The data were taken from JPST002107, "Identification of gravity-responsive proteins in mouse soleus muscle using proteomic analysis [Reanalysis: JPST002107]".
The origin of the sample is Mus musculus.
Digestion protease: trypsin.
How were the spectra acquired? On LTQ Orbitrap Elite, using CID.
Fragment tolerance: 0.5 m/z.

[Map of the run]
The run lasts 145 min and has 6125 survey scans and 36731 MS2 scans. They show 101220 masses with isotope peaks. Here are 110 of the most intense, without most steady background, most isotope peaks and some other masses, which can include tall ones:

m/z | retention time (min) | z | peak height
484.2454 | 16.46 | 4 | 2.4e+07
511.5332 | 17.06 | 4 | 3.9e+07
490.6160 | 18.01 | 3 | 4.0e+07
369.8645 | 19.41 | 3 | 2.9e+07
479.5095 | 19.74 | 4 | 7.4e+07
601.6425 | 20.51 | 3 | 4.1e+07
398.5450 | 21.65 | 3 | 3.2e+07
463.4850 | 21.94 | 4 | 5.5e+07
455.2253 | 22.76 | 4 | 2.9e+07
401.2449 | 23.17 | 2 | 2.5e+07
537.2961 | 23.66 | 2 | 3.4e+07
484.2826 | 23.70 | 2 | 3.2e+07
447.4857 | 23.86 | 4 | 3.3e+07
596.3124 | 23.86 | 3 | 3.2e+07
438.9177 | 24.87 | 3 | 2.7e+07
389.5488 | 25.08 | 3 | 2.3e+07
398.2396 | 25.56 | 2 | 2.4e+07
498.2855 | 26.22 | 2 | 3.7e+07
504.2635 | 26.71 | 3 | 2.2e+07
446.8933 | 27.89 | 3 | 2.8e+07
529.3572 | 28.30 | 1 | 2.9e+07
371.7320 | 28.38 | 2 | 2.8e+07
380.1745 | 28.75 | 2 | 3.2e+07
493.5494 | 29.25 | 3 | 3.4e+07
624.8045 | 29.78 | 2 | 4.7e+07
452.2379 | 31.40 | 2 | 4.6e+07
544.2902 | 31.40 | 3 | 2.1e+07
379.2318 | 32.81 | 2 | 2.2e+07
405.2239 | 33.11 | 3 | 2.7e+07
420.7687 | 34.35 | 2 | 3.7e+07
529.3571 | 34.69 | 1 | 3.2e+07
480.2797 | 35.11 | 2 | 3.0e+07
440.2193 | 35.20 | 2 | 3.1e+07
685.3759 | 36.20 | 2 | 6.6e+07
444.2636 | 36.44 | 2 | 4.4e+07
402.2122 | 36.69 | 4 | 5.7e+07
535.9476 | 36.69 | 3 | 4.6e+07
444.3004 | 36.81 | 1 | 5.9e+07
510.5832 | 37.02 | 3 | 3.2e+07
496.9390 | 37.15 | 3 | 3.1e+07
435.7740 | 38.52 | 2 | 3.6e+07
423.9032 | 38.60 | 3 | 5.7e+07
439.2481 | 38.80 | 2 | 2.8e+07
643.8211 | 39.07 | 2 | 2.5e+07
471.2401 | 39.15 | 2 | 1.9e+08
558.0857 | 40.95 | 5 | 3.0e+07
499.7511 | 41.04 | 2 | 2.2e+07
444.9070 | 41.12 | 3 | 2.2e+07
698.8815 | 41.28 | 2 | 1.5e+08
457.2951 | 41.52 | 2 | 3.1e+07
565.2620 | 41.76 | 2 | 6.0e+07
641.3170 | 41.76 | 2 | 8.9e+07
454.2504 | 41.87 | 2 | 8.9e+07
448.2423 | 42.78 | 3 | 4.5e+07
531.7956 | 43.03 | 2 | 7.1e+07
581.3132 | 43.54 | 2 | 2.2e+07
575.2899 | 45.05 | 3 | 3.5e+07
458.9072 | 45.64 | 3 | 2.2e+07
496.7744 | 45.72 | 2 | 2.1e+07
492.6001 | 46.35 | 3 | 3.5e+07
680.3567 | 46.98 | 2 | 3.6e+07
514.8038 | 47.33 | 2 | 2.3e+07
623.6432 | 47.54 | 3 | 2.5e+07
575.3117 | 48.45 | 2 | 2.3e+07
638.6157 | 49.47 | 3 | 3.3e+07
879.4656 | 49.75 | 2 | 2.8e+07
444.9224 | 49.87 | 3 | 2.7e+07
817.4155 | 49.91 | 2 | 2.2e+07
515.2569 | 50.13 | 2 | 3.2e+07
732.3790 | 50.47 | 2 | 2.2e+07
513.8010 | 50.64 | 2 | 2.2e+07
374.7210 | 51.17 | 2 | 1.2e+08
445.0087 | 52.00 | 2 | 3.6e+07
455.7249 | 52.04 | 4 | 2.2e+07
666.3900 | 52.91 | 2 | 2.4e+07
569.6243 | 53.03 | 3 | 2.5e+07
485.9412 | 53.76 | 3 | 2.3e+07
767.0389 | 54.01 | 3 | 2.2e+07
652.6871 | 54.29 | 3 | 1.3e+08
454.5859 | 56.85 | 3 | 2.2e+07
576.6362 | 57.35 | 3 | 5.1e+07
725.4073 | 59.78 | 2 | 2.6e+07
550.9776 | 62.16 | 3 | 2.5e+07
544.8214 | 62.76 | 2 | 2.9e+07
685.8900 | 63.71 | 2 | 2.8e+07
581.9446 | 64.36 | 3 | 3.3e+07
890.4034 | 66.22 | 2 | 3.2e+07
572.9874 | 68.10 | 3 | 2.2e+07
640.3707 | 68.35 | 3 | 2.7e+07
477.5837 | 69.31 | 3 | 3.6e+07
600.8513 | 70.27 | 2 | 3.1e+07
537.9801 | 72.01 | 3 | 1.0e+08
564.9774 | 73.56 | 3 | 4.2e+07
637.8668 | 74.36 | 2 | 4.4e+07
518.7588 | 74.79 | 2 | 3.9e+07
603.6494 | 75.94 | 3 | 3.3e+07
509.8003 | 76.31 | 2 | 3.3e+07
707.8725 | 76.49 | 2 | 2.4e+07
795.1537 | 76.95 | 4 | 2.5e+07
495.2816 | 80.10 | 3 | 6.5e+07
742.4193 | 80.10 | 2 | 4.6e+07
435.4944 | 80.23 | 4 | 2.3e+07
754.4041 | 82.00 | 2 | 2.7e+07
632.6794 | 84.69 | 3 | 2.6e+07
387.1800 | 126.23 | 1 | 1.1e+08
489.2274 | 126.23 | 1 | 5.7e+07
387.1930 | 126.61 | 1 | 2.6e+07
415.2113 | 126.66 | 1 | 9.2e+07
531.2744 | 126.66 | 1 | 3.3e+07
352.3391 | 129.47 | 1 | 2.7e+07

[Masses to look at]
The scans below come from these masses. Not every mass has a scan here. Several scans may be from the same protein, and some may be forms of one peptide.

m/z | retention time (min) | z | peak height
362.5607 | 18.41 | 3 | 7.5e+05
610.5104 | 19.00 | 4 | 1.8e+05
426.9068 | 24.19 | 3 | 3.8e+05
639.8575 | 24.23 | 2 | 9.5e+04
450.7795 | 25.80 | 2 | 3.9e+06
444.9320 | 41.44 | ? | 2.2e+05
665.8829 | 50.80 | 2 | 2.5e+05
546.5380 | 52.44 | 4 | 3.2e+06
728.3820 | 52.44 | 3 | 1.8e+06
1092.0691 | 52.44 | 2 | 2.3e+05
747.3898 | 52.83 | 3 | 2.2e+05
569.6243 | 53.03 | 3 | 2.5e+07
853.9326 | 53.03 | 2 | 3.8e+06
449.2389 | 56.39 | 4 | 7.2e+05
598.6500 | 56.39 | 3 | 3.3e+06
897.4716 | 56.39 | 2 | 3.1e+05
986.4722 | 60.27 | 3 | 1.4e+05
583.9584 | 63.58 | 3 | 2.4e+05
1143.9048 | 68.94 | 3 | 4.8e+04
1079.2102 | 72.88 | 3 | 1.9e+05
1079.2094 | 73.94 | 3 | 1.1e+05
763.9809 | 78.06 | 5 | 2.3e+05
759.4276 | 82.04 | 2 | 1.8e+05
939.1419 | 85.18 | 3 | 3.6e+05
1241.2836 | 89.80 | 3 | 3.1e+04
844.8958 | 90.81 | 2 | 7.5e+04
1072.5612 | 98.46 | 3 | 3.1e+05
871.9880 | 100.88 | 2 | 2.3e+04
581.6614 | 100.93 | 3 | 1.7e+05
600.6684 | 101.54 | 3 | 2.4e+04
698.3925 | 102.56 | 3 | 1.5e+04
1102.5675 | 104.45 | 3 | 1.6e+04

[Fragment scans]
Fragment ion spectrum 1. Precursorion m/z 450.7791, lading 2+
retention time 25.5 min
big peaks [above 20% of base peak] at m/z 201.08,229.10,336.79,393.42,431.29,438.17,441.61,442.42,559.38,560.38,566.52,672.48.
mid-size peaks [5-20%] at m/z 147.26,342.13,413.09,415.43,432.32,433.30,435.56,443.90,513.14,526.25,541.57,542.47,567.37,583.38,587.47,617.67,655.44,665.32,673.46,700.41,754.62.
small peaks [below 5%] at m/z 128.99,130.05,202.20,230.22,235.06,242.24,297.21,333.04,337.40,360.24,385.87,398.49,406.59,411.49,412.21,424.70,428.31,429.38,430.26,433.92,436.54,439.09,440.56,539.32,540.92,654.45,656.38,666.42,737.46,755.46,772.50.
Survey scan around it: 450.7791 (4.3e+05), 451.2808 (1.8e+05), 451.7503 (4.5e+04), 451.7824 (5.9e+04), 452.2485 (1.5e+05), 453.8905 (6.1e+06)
Best match: DLLKANVK [99%]
Labelled peaks: 147.26 -> y1 | 360.24 -> y3 | 431.29 -> y4 | 559.38 -> y5 | 672.48 -> y6 | 336.79 -> y6++ | 393.42 -> y7++ | 229.10 -> b2 | 655.44 -> b6 | 754.62 -> b7 | 737.46 -> b7-NH3 | 201.08 -> a2 | 441.61 -> parent-H2O++ | 560.38 -> y5 isotope | 656.38 -> b6 isotope | 673.46 -> y6 isotope | 755.46 -> b7 isotope

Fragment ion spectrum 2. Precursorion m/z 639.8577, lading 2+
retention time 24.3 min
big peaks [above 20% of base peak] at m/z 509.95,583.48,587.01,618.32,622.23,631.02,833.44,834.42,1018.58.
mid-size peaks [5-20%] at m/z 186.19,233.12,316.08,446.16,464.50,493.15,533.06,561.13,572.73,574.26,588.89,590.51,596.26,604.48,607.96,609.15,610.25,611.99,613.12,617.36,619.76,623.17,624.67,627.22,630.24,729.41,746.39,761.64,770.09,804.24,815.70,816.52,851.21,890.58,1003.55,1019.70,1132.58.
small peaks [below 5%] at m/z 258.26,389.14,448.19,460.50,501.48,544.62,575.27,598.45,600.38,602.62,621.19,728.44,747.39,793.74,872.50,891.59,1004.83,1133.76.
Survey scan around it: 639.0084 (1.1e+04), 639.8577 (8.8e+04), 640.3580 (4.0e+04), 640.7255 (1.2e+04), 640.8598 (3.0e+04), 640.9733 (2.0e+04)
Best match: IFK(cam)SQGTALEK [90%]
Labelled peaks: 389.14 -> y3 | 618.32 -> y6 | 746.39 -> y7 | 833.44 -> y8 | 1018.58 -> y9 | 509.95 -> y9++ | 583.48 -> y10++ | 446.16 -> b3 | 890.58 -> b8 | 1003.55 -> b9 | 1132.58 -> b10 | 258.26 -> y2-H2O | 600.38 -> y6-H2O | 728.44 -> y7-H2O | 729.41 -> y7-NH3 | 872.50 -> b8-H2O | 233.12 -> a2 | 631.02 -> parent-H2O++ | 747.39 -> y7 isotope | 834.42 -> y8 isotope | 1019.70 -> y9 isotope | 1133.76 -> b10 isotope

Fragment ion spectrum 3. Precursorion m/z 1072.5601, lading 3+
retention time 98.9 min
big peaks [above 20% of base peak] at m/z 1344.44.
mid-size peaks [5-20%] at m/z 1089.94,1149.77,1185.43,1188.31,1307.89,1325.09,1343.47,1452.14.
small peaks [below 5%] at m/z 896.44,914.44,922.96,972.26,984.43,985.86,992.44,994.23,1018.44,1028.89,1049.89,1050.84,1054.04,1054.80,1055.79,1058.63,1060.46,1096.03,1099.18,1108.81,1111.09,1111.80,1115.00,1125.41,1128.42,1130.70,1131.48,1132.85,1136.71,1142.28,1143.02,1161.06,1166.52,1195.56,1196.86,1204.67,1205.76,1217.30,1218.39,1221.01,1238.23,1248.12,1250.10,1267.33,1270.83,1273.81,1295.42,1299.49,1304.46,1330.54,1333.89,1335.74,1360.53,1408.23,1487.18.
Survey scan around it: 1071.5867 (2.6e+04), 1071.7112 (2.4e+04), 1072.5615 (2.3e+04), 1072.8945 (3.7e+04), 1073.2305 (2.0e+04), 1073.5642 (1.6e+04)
Best match: ELASQPDVDGFLVGGASLK(cm)PEFVDIINAKQ [25%]; alternatively ELASQPDVDGFLVGGASLKPEFVDIINAK(cm)Q [10%]
Labelled peaks (best match): 1273.81 -> y11 | 1344.44 -> y25++

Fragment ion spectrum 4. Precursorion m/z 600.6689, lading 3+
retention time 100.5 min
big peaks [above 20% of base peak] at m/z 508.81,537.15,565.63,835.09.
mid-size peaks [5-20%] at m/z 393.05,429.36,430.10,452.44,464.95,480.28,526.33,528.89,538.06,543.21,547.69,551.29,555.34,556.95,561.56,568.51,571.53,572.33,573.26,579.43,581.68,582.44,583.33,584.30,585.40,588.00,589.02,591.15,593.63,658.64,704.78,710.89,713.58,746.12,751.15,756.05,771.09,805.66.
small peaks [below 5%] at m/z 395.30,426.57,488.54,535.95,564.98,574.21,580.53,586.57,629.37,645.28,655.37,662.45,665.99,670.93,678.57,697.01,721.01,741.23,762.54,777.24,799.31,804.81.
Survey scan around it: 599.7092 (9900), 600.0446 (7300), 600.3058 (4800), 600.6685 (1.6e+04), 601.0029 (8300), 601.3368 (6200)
Best match: (cam)-GLKEGIPALDNFLDKL [55%]; alternatively GLK(cam)EGIPALDNFLDKL [10%]
Labelled peaks (best match): 573.26 -> y10++ | 655.37 -> b6 | 583.33 -> b11++ | 771.09 -> b14++ | 835.09 -> b15++

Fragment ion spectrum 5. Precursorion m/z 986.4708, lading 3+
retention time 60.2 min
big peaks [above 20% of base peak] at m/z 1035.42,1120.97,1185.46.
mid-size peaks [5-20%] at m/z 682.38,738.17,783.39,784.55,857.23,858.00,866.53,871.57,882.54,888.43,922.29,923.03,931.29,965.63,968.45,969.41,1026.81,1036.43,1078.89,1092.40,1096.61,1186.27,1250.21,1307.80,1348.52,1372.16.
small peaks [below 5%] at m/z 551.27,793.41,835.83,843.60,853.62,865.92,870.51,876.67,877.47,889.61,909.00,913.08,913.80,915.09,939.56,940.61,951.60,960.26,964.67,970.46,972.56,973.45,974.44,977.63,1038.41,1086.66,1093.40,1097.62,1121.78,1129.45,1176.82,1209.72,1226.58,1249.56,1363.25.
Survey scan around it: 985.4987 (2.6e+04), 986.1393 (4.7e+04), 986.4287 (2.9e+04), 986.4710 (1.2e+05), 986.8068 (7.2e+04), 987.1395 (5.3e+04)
Best match: LTEDEEGNPQLQQHQ(deam)LITVTMSSDSR [35%]; alternatively LTEDEEGNPQLQQ(deam)HQLITVTMSSDSR [25%]; alternatively LTEDEEGNPQLQ(deam)QHQLITVTMSSDSR [20%]
Labelled peaks (best match): 551.27 -> y5 | 682.38 -> y6 | 783.39 -> y7 | 882.54 -> y8 | 1096.61 -> y10 | 1209.72 -> y11 | 1035.42 -> y18++ | 1092.40 -> y19++ | 1120.97 -> y20++ | 1185.46 -> y21++ | 1250.21 -> y22++ | 1307.80 -> y23++ | 1372.16 -> y24++ | 888.43 -> b8 | 1226.58 -> b11 | 968.45 -> b9-NH3 | 784.55 -> y7 isotope | 889.61 -> b8 isotope | 1097.62 -> y10 isotope

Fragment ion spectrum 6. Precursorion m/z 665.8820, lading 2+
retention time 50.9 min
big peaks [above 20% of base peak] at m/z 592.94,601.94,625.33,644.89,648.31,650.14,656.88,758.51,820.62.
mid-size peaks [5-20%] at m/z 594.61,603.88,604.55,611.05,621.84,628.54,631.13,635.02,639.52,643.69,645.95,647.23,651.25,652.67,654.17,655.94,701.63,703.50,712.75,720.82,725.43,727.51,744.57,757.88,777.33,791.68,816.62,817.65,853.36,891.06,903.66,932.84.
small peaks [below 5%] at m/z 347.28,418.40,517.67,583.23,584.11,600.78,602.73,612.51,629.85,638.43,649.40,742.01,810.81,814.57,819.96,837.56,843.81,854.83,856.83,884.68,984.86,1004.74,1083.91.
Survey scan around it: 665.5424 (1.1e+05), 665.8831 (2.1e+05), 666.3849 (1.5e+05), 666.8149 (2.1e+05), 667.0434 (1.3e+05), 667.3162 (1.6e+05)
Best match: GAPTTSLVSVAVTK [99%]
Labelled peaks: 347.28 -> y3 | 418.40 -> y4 | 604.55 -> y6 | 703.50 -> y7 | 816.62 -> y8 | 903.66 -> y9 | 1004.74 -> y10 | 601.94 -> y12++ | 727.51 -> b8 | 814.57 -> b9 | 656.88 -> parent-H2O++

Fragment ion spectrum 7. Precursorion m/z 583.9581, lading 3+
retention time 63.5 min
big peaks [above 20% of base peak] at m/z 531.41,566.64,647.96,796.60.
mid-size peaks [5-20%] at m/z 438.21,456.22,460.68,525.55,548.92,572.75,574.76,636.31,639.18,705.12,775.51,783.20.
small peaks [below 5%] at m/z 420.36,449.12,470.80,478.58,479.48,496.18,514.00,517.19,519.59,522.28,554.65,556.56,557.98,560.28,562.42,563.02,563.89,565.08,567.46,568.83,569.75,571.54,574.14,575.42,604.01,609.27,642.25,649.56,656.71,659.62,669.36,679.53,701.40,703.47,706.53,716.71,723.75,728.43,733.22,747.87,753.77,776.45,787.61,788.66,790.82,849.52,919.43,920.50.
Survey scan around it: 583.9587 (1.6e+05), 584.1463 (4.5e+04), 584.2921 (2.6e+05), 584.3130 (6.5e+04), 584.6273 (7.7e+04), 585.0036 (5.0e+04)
Best match: SAPSIPK(carb)ENFSC(cam)LTR [85%]
Labelled peaks: 636.31 -> y5 | 783.20 -> y6 | 647.96 -> y10++ | 796.60 -> y13++ | 531.41 -> y13+++ | 456.22 -> b5 | 525.55 -> y13-H2O+++ or y13-NH3+++

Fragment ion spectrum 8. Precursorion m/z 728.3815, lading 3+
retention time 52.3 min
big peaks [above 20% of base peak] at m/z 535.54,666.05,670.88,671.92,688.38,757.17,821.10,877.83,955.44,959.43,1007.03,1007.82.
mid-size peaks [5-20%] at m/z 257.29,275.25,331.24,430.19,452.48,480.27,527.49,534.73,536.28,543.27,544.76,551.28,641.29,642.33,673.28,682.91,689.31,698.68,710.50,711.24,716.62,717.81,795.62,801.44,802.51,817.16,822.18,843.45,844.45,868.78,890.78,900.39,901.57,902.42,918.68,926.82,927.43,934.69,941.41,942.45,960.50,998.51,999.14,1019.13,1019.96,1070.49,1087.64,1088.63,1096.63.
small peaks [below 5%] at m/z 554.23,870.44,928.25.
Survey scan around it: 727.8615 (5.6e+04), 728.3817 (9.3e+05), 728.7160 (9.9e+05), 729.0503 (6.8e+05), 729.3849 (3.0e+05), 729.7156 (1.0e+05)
Best match: AVC(cam)VLKGDGPVQGTIHFEQK [99%]
Labelled peaks: 275.25 -> y2 | 551.28 -> y4 | 688.38 -> y5 | 801.44 -> y6 | 902.42 -> y7 | 959.43 -> y8 | 1087.64 -> y9 | 670.88 -> y12++ | 757.17 -> y14++ | 821.10 -> y15++ | 877.83 -> y16++ | 927.43 -> y17++ | 1007.03 -> y18++ | 671.92 -> y18+++ | 331.24 -> b3 | 430.19 -> b4 | 543.27 -> b5 | 843.45 -> b8 | 900.39 -> b9 | 1096.63 -> b11 | 641.29 -> b13++ | 817.16 -> b16++ | 890.78 -> b17++ | 955.44 -> b18++ | 1019.13 -> b19++ | 1070.49 -> y9-NH3 | 710.50 -> b7-H2O | 682.91 -> b14-H2O++ | 689.31 -> y5 isotope | 802.51 -> y6 isotope | 844.45 -> b8 isotope | 901.57 -> b9 isotope | 960.50 -> y8 isotope | 1088.63 -> y9 isotope

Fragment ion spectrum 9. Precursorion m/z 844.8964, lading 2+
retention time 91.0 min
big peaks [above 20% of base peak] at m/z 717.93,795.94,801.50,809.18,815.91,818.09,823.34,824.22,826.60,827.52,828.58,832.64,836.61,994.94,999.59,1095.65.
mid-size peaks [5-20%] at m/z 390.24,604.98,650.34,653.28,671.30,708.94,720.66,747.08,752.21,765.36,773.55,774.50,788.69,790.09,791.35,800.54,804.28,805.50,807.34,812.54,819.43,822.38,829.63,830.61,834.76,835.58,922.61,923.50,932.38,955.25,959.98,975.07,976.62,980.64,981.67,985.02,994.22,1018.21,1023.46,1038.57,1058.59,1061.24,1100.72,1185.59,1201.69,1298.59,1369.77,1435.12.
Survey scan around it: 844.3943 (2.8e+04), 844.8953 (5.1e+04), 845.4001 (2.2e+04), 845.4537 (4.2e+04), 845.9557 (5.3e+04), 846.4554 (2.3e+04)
Best match: (carb)-TDVETTYADFIASGR [30%]
Labelled peaks: 390.24 -> y4 | 650.34 -> y6 | 765.36 -> y7 | 999.59 -> y9 | 1100.72 -> y10 | 1201.69 -> y11 | 819.43 -> y8-NH3

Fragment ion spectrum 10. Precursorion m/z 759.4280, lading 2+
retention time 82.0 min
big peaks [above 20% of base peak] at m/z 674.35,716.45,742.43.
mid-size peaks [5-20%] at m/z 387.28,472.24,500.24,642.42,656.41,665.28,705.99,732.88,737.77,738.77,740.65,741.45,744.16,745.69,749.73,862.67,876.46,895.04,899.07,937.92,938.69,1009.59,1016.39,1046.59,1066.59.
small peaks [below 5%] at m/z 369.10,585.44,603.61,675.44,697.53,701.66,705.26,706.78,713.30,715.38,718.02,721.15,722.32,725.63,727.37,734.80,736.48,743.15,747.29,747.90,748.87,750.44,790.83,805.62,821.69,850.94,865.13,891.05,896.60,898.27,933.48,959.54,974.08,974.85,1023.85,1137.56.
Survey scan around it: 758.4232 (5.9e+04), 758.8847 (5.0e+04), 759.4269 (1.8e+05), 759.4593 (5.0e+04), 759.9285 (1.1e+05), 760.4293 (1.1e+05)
Best match: AVPLAGFGYGLPISR [99%]
Labelled peaks: 472.24 -> y4 | 585.44 -> y5 | 642.42 -> y6 | 862.67 -> y8 | 1009.59 -> y9 | 1066.59 -> y10 | 1137.56 -> y11 | 674.35 -> y13++ | 656.41 -> b7 | 876.46 -> b9 | 933.48 -> b10 | 1046.59 -> b11

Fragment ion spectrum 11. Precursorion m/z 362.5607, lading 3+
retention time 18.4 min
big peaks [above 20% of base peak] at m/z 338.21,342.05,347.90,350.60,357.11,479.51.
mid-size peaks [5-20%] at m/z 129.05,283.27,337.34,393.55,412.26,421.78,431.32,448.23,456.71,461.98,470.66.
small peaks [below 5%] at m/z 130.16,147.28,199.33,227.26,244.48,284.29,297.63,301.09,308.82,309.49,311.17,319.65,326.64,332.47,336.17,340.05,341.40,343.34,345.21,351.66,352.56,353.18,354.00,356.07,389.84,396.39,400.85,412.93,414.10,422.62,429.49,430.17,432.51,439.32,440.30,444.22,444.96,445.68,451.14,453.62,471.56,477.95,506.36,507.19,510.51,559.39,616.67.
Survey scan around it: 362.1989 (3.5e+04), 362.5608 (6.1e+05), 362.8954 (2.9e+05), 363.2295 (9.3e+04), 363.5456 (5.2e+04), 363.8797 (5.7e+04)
Best match: KDLLK(cam)ANVK [75%]; alternatively KD(cam)LLKANVK [10%]
Labelled peaks (best match): 147.28 -> y1 | 431.32 -> y4 | 421.78 -> y7++ | 479.51 -> y8++ | 129.05 -> y1-H2O | 470.66 -> b8++ or y8-H2O++ | 432.51 -> y4 isotope

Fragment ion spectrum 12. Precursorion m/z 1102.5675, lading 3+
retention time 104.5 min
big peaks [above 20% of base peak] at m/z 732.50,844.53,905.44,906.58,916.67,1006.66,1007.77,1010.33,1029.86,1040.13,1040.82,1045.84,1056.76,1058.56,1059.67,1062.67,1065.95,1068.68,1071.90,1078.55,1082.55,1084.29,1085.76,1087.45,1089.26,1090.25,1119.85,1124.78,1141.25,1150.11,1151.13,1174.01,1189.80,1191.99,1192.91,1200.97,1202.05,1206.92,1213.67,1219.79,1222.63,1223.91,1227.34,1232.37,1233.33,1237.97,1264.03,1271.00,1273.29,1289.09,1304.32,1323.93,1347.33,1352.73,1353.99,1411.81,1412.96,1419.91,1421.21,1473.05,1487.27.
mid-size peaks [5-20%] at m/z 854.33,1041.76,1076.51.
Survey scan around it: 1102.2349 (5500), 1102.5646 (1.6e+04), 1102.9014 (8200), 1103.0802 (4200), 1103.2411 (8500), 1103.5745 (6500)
Best match: LEAFTQATPVPLEFVQQAQSLTPQDYNLR isolated at M+1 [40%]; alternatively LEAFTQATPVPLEFVQQ(deam)AQSLTPQDYNLR [15%]; alternatively LEAFTQATPVPLEFVQ(deam)QAQSLTPQDYNLR [15%]; alternatively LEAFTQATPVPLEFVQQAQ(deam)SLTPQDYNLR [10%]
Labelled peaks (best match): 905.44 -> y7 | 1006.66 -> y8 | 1119.85 -> y9 | 1206.92 -> y10 | 1174.01 -> y20++ | 1222.63 -> y21++ | 1058.56 -> b10 | 1150.11 -> b21++ | 1200.97 -> b22++ | 844.53 -> b8-H2O | 1191.99 -> b22-H2O++ | 906.58 -> y7 isotope | 1007.77 -> y8 isotope | 1059.67 -> b10 isotope

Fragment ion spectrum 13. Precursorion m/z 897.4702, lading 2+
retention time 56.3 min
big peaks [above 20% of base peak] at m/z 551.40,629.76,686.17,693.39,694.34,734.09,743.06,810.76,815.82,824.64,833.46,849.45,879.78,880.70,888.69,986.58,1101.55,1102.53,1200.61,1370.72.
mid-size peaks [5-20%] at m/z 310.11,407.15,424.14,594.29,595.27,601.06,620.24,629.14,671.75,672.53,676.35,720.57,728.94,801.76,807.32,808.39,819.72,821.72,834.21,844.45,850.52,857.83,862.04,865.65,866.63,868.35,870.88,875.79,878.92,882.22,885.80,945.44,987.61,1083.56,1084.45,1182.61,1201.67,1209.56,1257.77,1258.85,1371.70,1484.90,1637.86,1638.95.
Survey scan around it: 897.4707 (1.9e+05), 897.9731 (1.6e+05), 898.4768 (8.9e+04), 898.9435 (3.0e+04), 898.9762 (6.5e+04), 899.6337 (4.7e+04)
Best match: RPAIFTYHDVGLNYK [99%]
Labelled peaks: 310.11 -> y2 | 424.14 -> y3 | 594.29 -> y5 | 693.39 -> y6 | 808.39 -> y7 | 945.44 -> y8 | 1209.56 -> y10 | 1637.86 -> y14 | 849.45 -> b7 | 986.58 -> b8 | 1101.55 -> b9 | 551.40 -> b9++ | 1200.61 -> b10 | 601.06 -> b10++ | 1257.77 -> b11 | 1370.72 -> b12 | 1484.90 -> b13 | 743.06 -> b13++ | 824.64 -> b14++ | 407.15 -> y3-NH3 | 676.35 -> y6-NH3 | 1083.56 -> b9-H2O | 1084.45 -> b9-NH3 | 1182.61 -> b10-H2O | 888.69 -> parent-H2O++ | 595.27 -> y5 isotope | 694.34 -> y6 isotope | 850.52 -> b7 isotope | 987.61 -> b8 isotope | 1102.53 -> b9 isotope | 1201.67 -> b10 isotope | 1258.85 -> b11 isotope | 1371.70 -> b12 isotope | 1638.95 -> y14 isotope

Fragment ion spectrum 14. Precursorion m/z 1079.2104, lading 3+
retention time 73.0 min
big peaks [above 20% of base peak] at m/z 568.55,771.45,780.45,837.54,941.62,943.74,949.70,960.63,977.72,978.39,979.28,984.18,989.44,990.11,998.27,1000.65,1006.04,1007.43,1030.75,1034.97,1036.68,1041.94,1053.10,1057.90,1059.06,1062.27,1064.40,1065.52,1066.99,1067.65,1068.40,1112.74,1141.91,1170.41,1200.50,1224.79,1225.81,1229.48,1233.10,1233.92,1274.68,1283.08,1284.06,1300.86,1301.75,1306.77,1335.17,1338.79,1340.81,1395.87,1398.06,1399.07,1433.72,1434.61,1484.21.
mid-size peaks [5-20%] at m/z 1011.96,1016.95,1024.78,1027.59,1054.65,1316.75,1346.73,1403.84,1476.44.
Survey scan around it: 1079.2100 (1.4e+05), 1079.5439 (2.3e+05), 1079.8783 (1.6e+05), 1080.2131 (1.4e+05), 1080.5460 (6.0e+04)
Best match: unidentified

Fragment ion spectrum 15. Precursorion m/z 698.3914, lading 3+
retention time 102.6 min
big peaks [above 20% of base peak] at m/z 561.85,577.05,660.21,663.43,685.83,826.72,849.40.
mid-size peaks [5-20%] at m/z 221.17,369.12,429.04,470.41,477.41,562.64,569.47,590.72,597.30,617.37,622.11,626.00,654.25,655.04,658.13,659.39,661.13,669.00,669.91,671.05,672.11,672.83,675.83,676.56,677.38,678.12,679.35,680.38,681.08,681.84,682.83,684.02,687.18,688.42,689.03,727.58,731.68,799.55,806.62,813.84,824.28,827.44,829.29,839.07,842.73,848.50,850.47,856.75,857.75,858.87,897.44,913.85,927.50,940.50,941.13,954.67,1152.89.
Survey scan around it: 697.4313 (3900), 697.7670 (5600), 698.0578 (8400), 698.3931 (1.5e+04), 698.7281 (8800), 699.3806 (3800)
Best match: none found

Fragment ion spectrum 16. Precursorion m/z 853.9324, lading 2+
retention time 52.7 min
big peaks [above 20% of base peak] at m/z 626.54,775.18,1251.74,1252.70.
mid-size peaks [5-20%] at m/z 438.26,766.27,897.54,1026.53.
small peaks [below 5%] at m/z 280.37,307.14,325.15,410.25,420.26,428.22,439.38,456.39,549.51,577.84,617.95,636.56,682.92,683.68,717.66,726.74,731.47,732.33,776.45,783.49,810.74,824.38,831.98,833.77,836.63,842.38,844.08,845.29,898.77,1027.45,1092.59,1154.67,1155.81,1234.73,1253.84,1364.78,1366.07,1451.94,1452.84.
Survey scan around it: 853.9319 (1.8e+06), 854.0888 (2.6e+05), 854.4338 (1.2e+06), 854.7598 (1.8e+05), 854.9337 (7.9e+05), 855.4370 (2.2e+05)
Compared with scan 7, the neutral mass is about 43.00 Da lighter. Shared peaks include that scan's b5, y5 and y6. Moved by the same mass, divided by the ion's charge: scan 7's y10++ to 626.54, y13++ to 775.18.
Best match: SAPSIPKENFSC(cam)LTR [99%]
Labelled peaks: 636.56 -> y5 | 783.49 -> y6 | 897.54 -> y7 | 1026.53 -> y8 | 1154.67 -> y9 | 577.84 -> y9++ | 1251.74 -> y10 | 626.54 -> y10++ | 682.92 -> y11++ | 775.18 -> y13++ | 456.39 -> b5 | 1234.73 -> y10-NH3 | 717.66 -> y12-H2O++ | 325.15 -> b4-H2O | 438.26 -> b5-H2O | 439.38 -> b5-H2O isotope | 1027.45 -> y8 isotope | 1155.81 -> y9 isotope | 1252.70 -> y10 isotope

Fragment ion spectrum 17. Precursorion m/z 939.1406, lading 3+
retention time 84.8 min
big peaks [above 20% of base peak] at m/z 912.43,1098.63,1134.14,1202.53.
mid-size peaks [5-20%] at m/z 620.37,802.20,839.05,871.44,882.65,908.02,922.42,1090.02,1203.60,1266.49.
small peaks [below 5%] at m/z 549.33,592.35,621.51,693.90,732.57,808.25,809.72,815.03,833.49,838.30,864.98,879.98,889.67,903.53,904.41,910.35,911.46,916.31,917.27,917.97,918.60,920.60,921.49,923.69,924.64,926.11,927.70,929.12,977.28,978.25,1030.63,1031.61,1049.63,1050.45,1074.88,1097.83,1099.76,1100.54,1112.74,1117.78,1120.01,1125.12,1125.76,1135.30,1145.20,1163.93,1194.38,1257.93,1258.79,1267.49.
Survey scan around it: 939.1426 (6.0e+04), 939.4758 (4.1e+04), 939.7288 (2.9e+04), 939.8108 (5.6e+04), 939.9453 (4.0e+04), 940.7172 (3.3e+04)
Best match: GIIQHAPNLENIELYWN(deam)SYNNRR [30%]; alternatively GIIQHAPNLENIELYWNSYNN(deam)RR [25%]; alternatively GIIQHAPNLENIELYWNSYN(deam)NRR [20%]; alternatively GIIQHAPN(deam)LENIELYWNSYNNRR [5%]
Labelled peaks (best match): 1098.63 -> y17++ | 1134.14 -> y18++ | 1202.53 -> y19++ | 802.20 -> y19+++ | 882.65 -> y21+++ | 549.33 -> b5 | 620.37 -> b6 | 621.51 -> b6 isotope

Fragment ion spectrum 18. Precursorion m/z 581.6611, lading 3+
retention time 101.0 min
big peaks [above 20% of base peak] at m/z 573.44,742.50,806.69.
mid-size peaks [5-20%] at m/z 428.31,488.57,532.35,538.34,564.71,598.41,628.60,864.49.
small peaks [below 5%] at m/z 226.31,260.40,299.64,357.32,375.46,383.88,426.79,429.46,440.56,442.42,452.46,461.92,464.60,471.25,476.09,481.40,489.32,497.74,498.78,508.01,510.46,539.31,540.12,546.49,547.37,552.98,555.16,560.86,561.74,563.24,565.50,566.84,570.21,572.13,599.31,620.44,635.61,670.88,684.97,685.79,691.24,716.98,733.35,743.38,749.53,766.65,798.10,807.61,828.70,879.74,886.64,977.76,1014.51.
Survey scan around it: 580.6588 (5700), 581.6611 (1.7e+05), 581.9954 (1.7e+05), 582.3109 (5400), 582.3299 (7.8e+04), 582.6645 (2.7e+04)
Best match: GLKEGIPALDNFLDKL [99%]
Labelled peaks: 260.40 -> y2 | 488.57 -> y4 | 635.61 -> y5 | 749.53 -> y6 | 864.49 -> y7 | 573.44 -> y10++ | 428.31 -> b4 | 598.41 -> b6 | 766.65 -> b8 | 383.88 -> b8++ | 440.56 -> b9++ | 555.16 -> b11++ | 628.60 -> b12++ | 684.97 -> b13++ | 742.50 -> b14++ | 806.69 -> b15++ | 538.34 -> b15+++ | 429.46 -> b4 isotope | 599.31 -> b6 isotope

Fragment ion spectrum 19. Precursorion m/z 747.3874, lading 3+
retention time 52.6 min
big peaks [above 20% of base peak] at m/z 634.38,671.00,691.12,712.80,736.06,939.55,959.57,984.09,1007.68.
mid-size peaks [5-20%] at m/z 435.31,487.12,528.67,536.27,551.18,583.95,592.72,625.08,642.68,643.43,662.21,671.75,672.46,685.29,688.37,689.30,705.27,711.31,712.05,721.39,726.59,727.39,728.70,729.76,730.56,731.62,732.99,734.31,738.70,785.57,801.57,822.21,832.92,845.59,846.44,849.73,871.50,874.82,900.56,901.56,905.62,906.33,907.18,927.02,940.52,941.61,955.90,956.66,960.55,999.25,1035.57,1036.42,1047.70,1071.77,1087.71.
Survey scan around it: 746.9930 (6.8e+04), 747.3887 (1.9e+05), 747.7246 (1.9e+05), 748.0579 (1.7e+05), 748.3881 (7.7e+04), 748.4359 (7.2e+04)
Best match: AVC(cam)VLK(cam)GDGPVQGTIHFEQK [35%]; alternatively AVC(cam)VLKGD(cam)GPVQGTIHFEQK [30%]; alternatively (cam)-AVC(cam)VLKGDGPVQGTIHFEQK [5%]
Labelled peaks (best match): 688.37 -> y5 | 801.57 -> y6 | 959.57 -> y8 | 1087.71 -> y9 | 671.00 -> y12++ | 728.70 -> y13++ | 849.73 -> y15++ | 906.33 -> y16++ | 955.90 -> y17++ | 1035.57 -> y18++ | 691.12 -> y18+++ | 785.57 -> b7 | 900.56 -> b8 | 845.59 -> b16++ | 1047.70 -> b19++ | 939.55 -> b9-H2O | 689.30 -> y5 isotope | 901.56 -> b8 isotope | 960.55 -> y8 isotope

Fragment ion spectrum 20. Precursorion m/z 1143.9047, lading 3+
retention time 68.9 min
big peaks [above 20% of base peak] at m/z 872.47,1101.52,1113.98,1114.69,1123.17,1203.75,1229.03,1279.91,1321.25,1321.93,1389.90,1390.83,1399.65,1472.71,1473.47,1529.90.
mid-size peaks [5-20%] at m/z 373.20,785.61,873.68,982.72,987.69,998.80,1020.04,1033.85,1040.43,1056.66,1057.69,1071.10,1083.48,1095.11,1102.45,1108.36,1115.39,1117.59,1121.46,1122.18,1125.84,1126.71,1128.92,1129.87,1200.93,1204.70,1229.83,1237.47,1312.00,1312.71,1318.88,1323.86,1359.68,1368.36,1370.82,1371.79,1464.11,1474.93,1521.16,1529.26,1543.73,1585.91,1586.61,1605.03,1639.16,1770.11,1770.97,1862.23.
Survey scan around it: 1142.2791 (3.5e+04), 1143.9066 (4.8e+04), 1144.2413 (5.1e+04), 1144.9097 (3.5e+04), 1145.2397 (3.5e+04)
Best match: C(cam)VLIFGVPSRVPKDEQGSAADSEDSPTIEAVR [99%]
Labelled peaks: 785.61 -> y7 | 872.47 -> y8 | 987.69 -> y9 | 1203.75 -> y11 | 1318.88 -> y12 | 1389.90 -> y13 | 1605.03 -> y16 | 1862.23 -> y18 | 1321.25 -> y25++ | 1370.82 -> y26++ | 1399.65 -> y27++ | 1472.71 -> y28++ | 1585.91 -> y30++ | 1129.87 -> b10 | 1229.03 -> b11 | 1056.66 -> b20++ | 1279.91 -> b24++ | 1543.73 -> b29++ | 1464.11 -> y28-H2O++ | 1200.93 -> a11 | 1371.79 -> b26++ or y13-H2O | 1204.70 -> y11 isotope | 1229.83 -> b11 isotope | 1390.83 -> y13 isotope

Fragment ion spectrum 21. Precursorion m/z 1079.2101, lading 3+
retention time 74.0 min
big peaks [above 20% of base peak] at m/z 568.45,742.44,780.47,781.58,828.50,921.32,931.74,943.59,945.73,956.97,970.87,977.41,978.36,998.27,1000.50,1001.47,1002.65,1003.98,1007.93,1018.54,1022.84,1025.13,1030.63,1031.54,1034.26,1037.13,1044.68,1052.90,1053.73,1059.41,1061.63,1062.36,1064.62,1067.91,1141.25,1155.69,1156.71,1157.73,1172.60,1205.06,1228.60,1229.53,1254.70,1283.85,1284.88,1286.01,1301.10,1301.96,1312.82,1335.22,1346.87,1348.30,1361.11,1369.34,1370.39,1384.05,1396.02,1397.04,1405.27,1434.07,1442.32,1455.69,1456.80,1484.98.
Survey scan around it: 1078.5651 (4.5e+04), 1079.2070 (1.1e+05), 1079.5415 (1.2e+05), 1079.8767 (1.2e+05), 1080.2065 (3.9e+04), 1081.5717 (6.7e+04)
Best match: (cam)-LGVTADDVKNVIIWGNHSSTQYPDVNHAK [55%]
Labelled peaks: 568.45 -> y5 | 780.47 -> y7 | 943.59 -> y8 | 1172.60 -> y10 | 1346.87 -> y12 | 742.44 -> y13++ | 921.32 -> y16++ | 977.41 -> y17++ | 1034.26 -> y18++ | 1205.06 -> y21++ | 1369.34 -> y24++ | 1455.69 -> y26++ | 1022.84 -> y28+++ | 828.50 -> b8 | 945.73 -> b17++ | 1228.60 -> b22++ | 1384.05 -> b25++

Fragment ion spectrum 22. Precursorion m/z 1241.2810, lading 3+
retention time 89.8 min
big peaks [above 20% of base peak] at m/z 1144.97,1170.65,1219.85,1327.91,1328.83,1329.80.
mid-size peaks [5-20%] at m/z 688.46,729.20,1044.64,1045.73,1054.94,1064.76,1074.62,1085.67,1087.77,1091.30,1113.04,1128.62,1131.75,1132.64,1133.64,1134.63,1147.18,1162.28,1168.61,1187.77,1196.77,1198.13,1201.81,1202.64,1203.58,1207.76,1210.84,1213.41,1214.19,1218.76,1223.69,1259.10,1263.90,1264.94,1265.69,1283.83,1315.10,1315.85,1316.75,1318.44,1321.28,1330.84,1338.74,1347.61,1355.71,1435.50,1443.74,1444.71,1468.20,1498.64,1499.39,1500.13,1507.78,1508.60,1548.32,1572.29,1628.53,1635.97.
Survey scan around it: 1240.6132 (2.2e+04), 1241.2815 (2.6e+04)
Best match: ATM(ox)EHHADKGVYPPIQVHVTLGEEDLTVKMSDR isolated at M+2 [35%]; alternatively RGGEC(cam)GAVVTAM(ox)AAEASAGGLGHDGVGGVGVGGVIGGVAGLR [20%]
Labelled peaks (best match): 1085.67 -> y19++ | 1499.39 -> y27++ | 1045.73 -> y28+++ | 1328.83 -> b24++ | 1162.28 -> b21-H2O++

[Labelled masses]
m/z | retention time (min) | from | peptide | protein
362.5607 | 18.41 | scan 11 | KDLLK(cam)ANVK (site uncertain) | Mdh1
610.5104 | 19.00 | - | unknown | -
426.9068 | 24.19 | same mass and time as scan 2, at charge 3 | IFK(cam)SQGTALEK | Mdh1
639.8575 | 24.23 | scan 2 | IFK(cam)SQGTALEK | Mdh1
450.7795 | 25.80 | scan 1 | DLLKANVK | Mdh1
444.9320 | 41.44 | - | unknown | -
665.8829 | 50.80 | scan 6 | GAPTTSLVSVAVTK | Aldh7a1
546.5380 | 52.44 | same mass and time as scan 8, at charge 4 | AVC(cam)VLKGDGPVQGTIHFEQK | Sod1
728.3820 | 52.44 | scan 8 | AVC(cam)VLKGDGPVQGTIHFEQK | Sod1
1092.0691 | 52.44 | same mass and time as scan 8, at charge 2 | AVC(cam)VLKGDGPVQGTIHFEQK | Sod1
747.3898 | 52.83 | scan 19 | AVC(cam)VLK(cam)GDGPVQGTIHFEQK (only a guess) | Sod1, if the peptide is right
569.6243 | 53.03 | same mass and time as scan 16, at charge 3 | SAPSIPKENFSC(cam)LTR | Mdh1
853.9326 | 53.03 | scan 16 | SAPSIPKENFSC(cam)LTR | Mdh1
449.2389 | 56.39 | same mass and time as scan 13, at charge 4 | RPAIFTYHDVGLNYK | Ndrg2
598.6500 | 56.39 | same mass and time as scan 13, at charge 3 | RPAIFTYHDVGLNYK | Ndrg2
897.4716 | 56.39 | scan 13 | RPAIFTYHDVGLNYK | Ndrg2
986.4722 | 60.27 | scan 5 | LTEDEEGNPQLQQHQ(deam)LITVTMSSDSR (only a guess) | Pdhx, if the peptide is right
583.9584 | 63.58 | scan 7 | SAPSIPK(carb)ENFSC(cam)LTR | Mdh1
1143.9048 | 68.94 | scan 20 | C(cam)VLIFGVPSRVPKDEQGSAADSEDSPTIEAVR | Alad
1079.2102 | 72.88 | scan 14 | unknown | -
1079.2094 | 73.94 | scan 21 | (cam)-LGVTADDVKNVIIWGNHSSTQYPDVNHAK (uncertain) | Mdh1, if the peptide is right
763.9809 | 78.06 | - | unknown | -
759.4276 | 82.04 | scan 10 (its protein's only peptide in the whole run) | AVPLAGFGYGLPISR | Pdk1 (rests on one peptide)
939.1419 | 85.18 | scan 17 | GIIQHAPNLENIELYWN(deam)SYNNRR (site uncertain) | Ndrg2
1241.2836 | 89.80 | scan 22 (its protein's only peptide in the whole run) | ATM(ox)EHHADKGVYPPIQVHVTLGEEDLTVKMSDR isolated at M+2 (only a guess) | Pdk1, if the peptide is right (rests on one peptide)
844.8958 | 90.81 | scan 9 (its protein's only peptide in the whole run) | (carb)-TDVETTYADFIASGR (only a guess) | Pkia, if the peptide is right (rests on one peptide)
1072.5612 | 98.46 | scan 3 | ELASQPDVDGFLVGGASLK(cm)PEFVDIINAKQ (only a guess) | Tpi1, if the peptide is right
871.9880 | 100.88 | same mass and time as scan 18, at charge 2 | GLKEGIPALDNFLDKL | Eef2
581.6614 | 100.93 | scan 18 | GLKEGIPALDNFLDKL | Eef2
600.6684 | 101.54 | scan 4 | (cam)-GLKEGIPALDNFLDKL (uncertain) | Eef2, if the peptide is right
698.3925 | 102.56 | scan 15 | unknown | -
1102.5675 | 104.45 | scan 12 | LEAFTQATPVPLEFVQQAQSLTPQDYNLR isolated at M+1 (modification uncertain) | Prrc1

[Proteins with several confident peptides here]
- Scans 1, 2, 7, 11 and 16: 4 peptides of Malate dehydrogenase, cytoplasmic (Mdh1, P14152). These scans cover residues 99-118 and 143-157 of its 334 residues. Scan 21 may belong here too.
- Scans 13 and 17: 2 peptides of Protein NDRG2 (Ndrg2, Q9QYG0). These scans cover residues 62-76 and 219-241 of its 371 residues.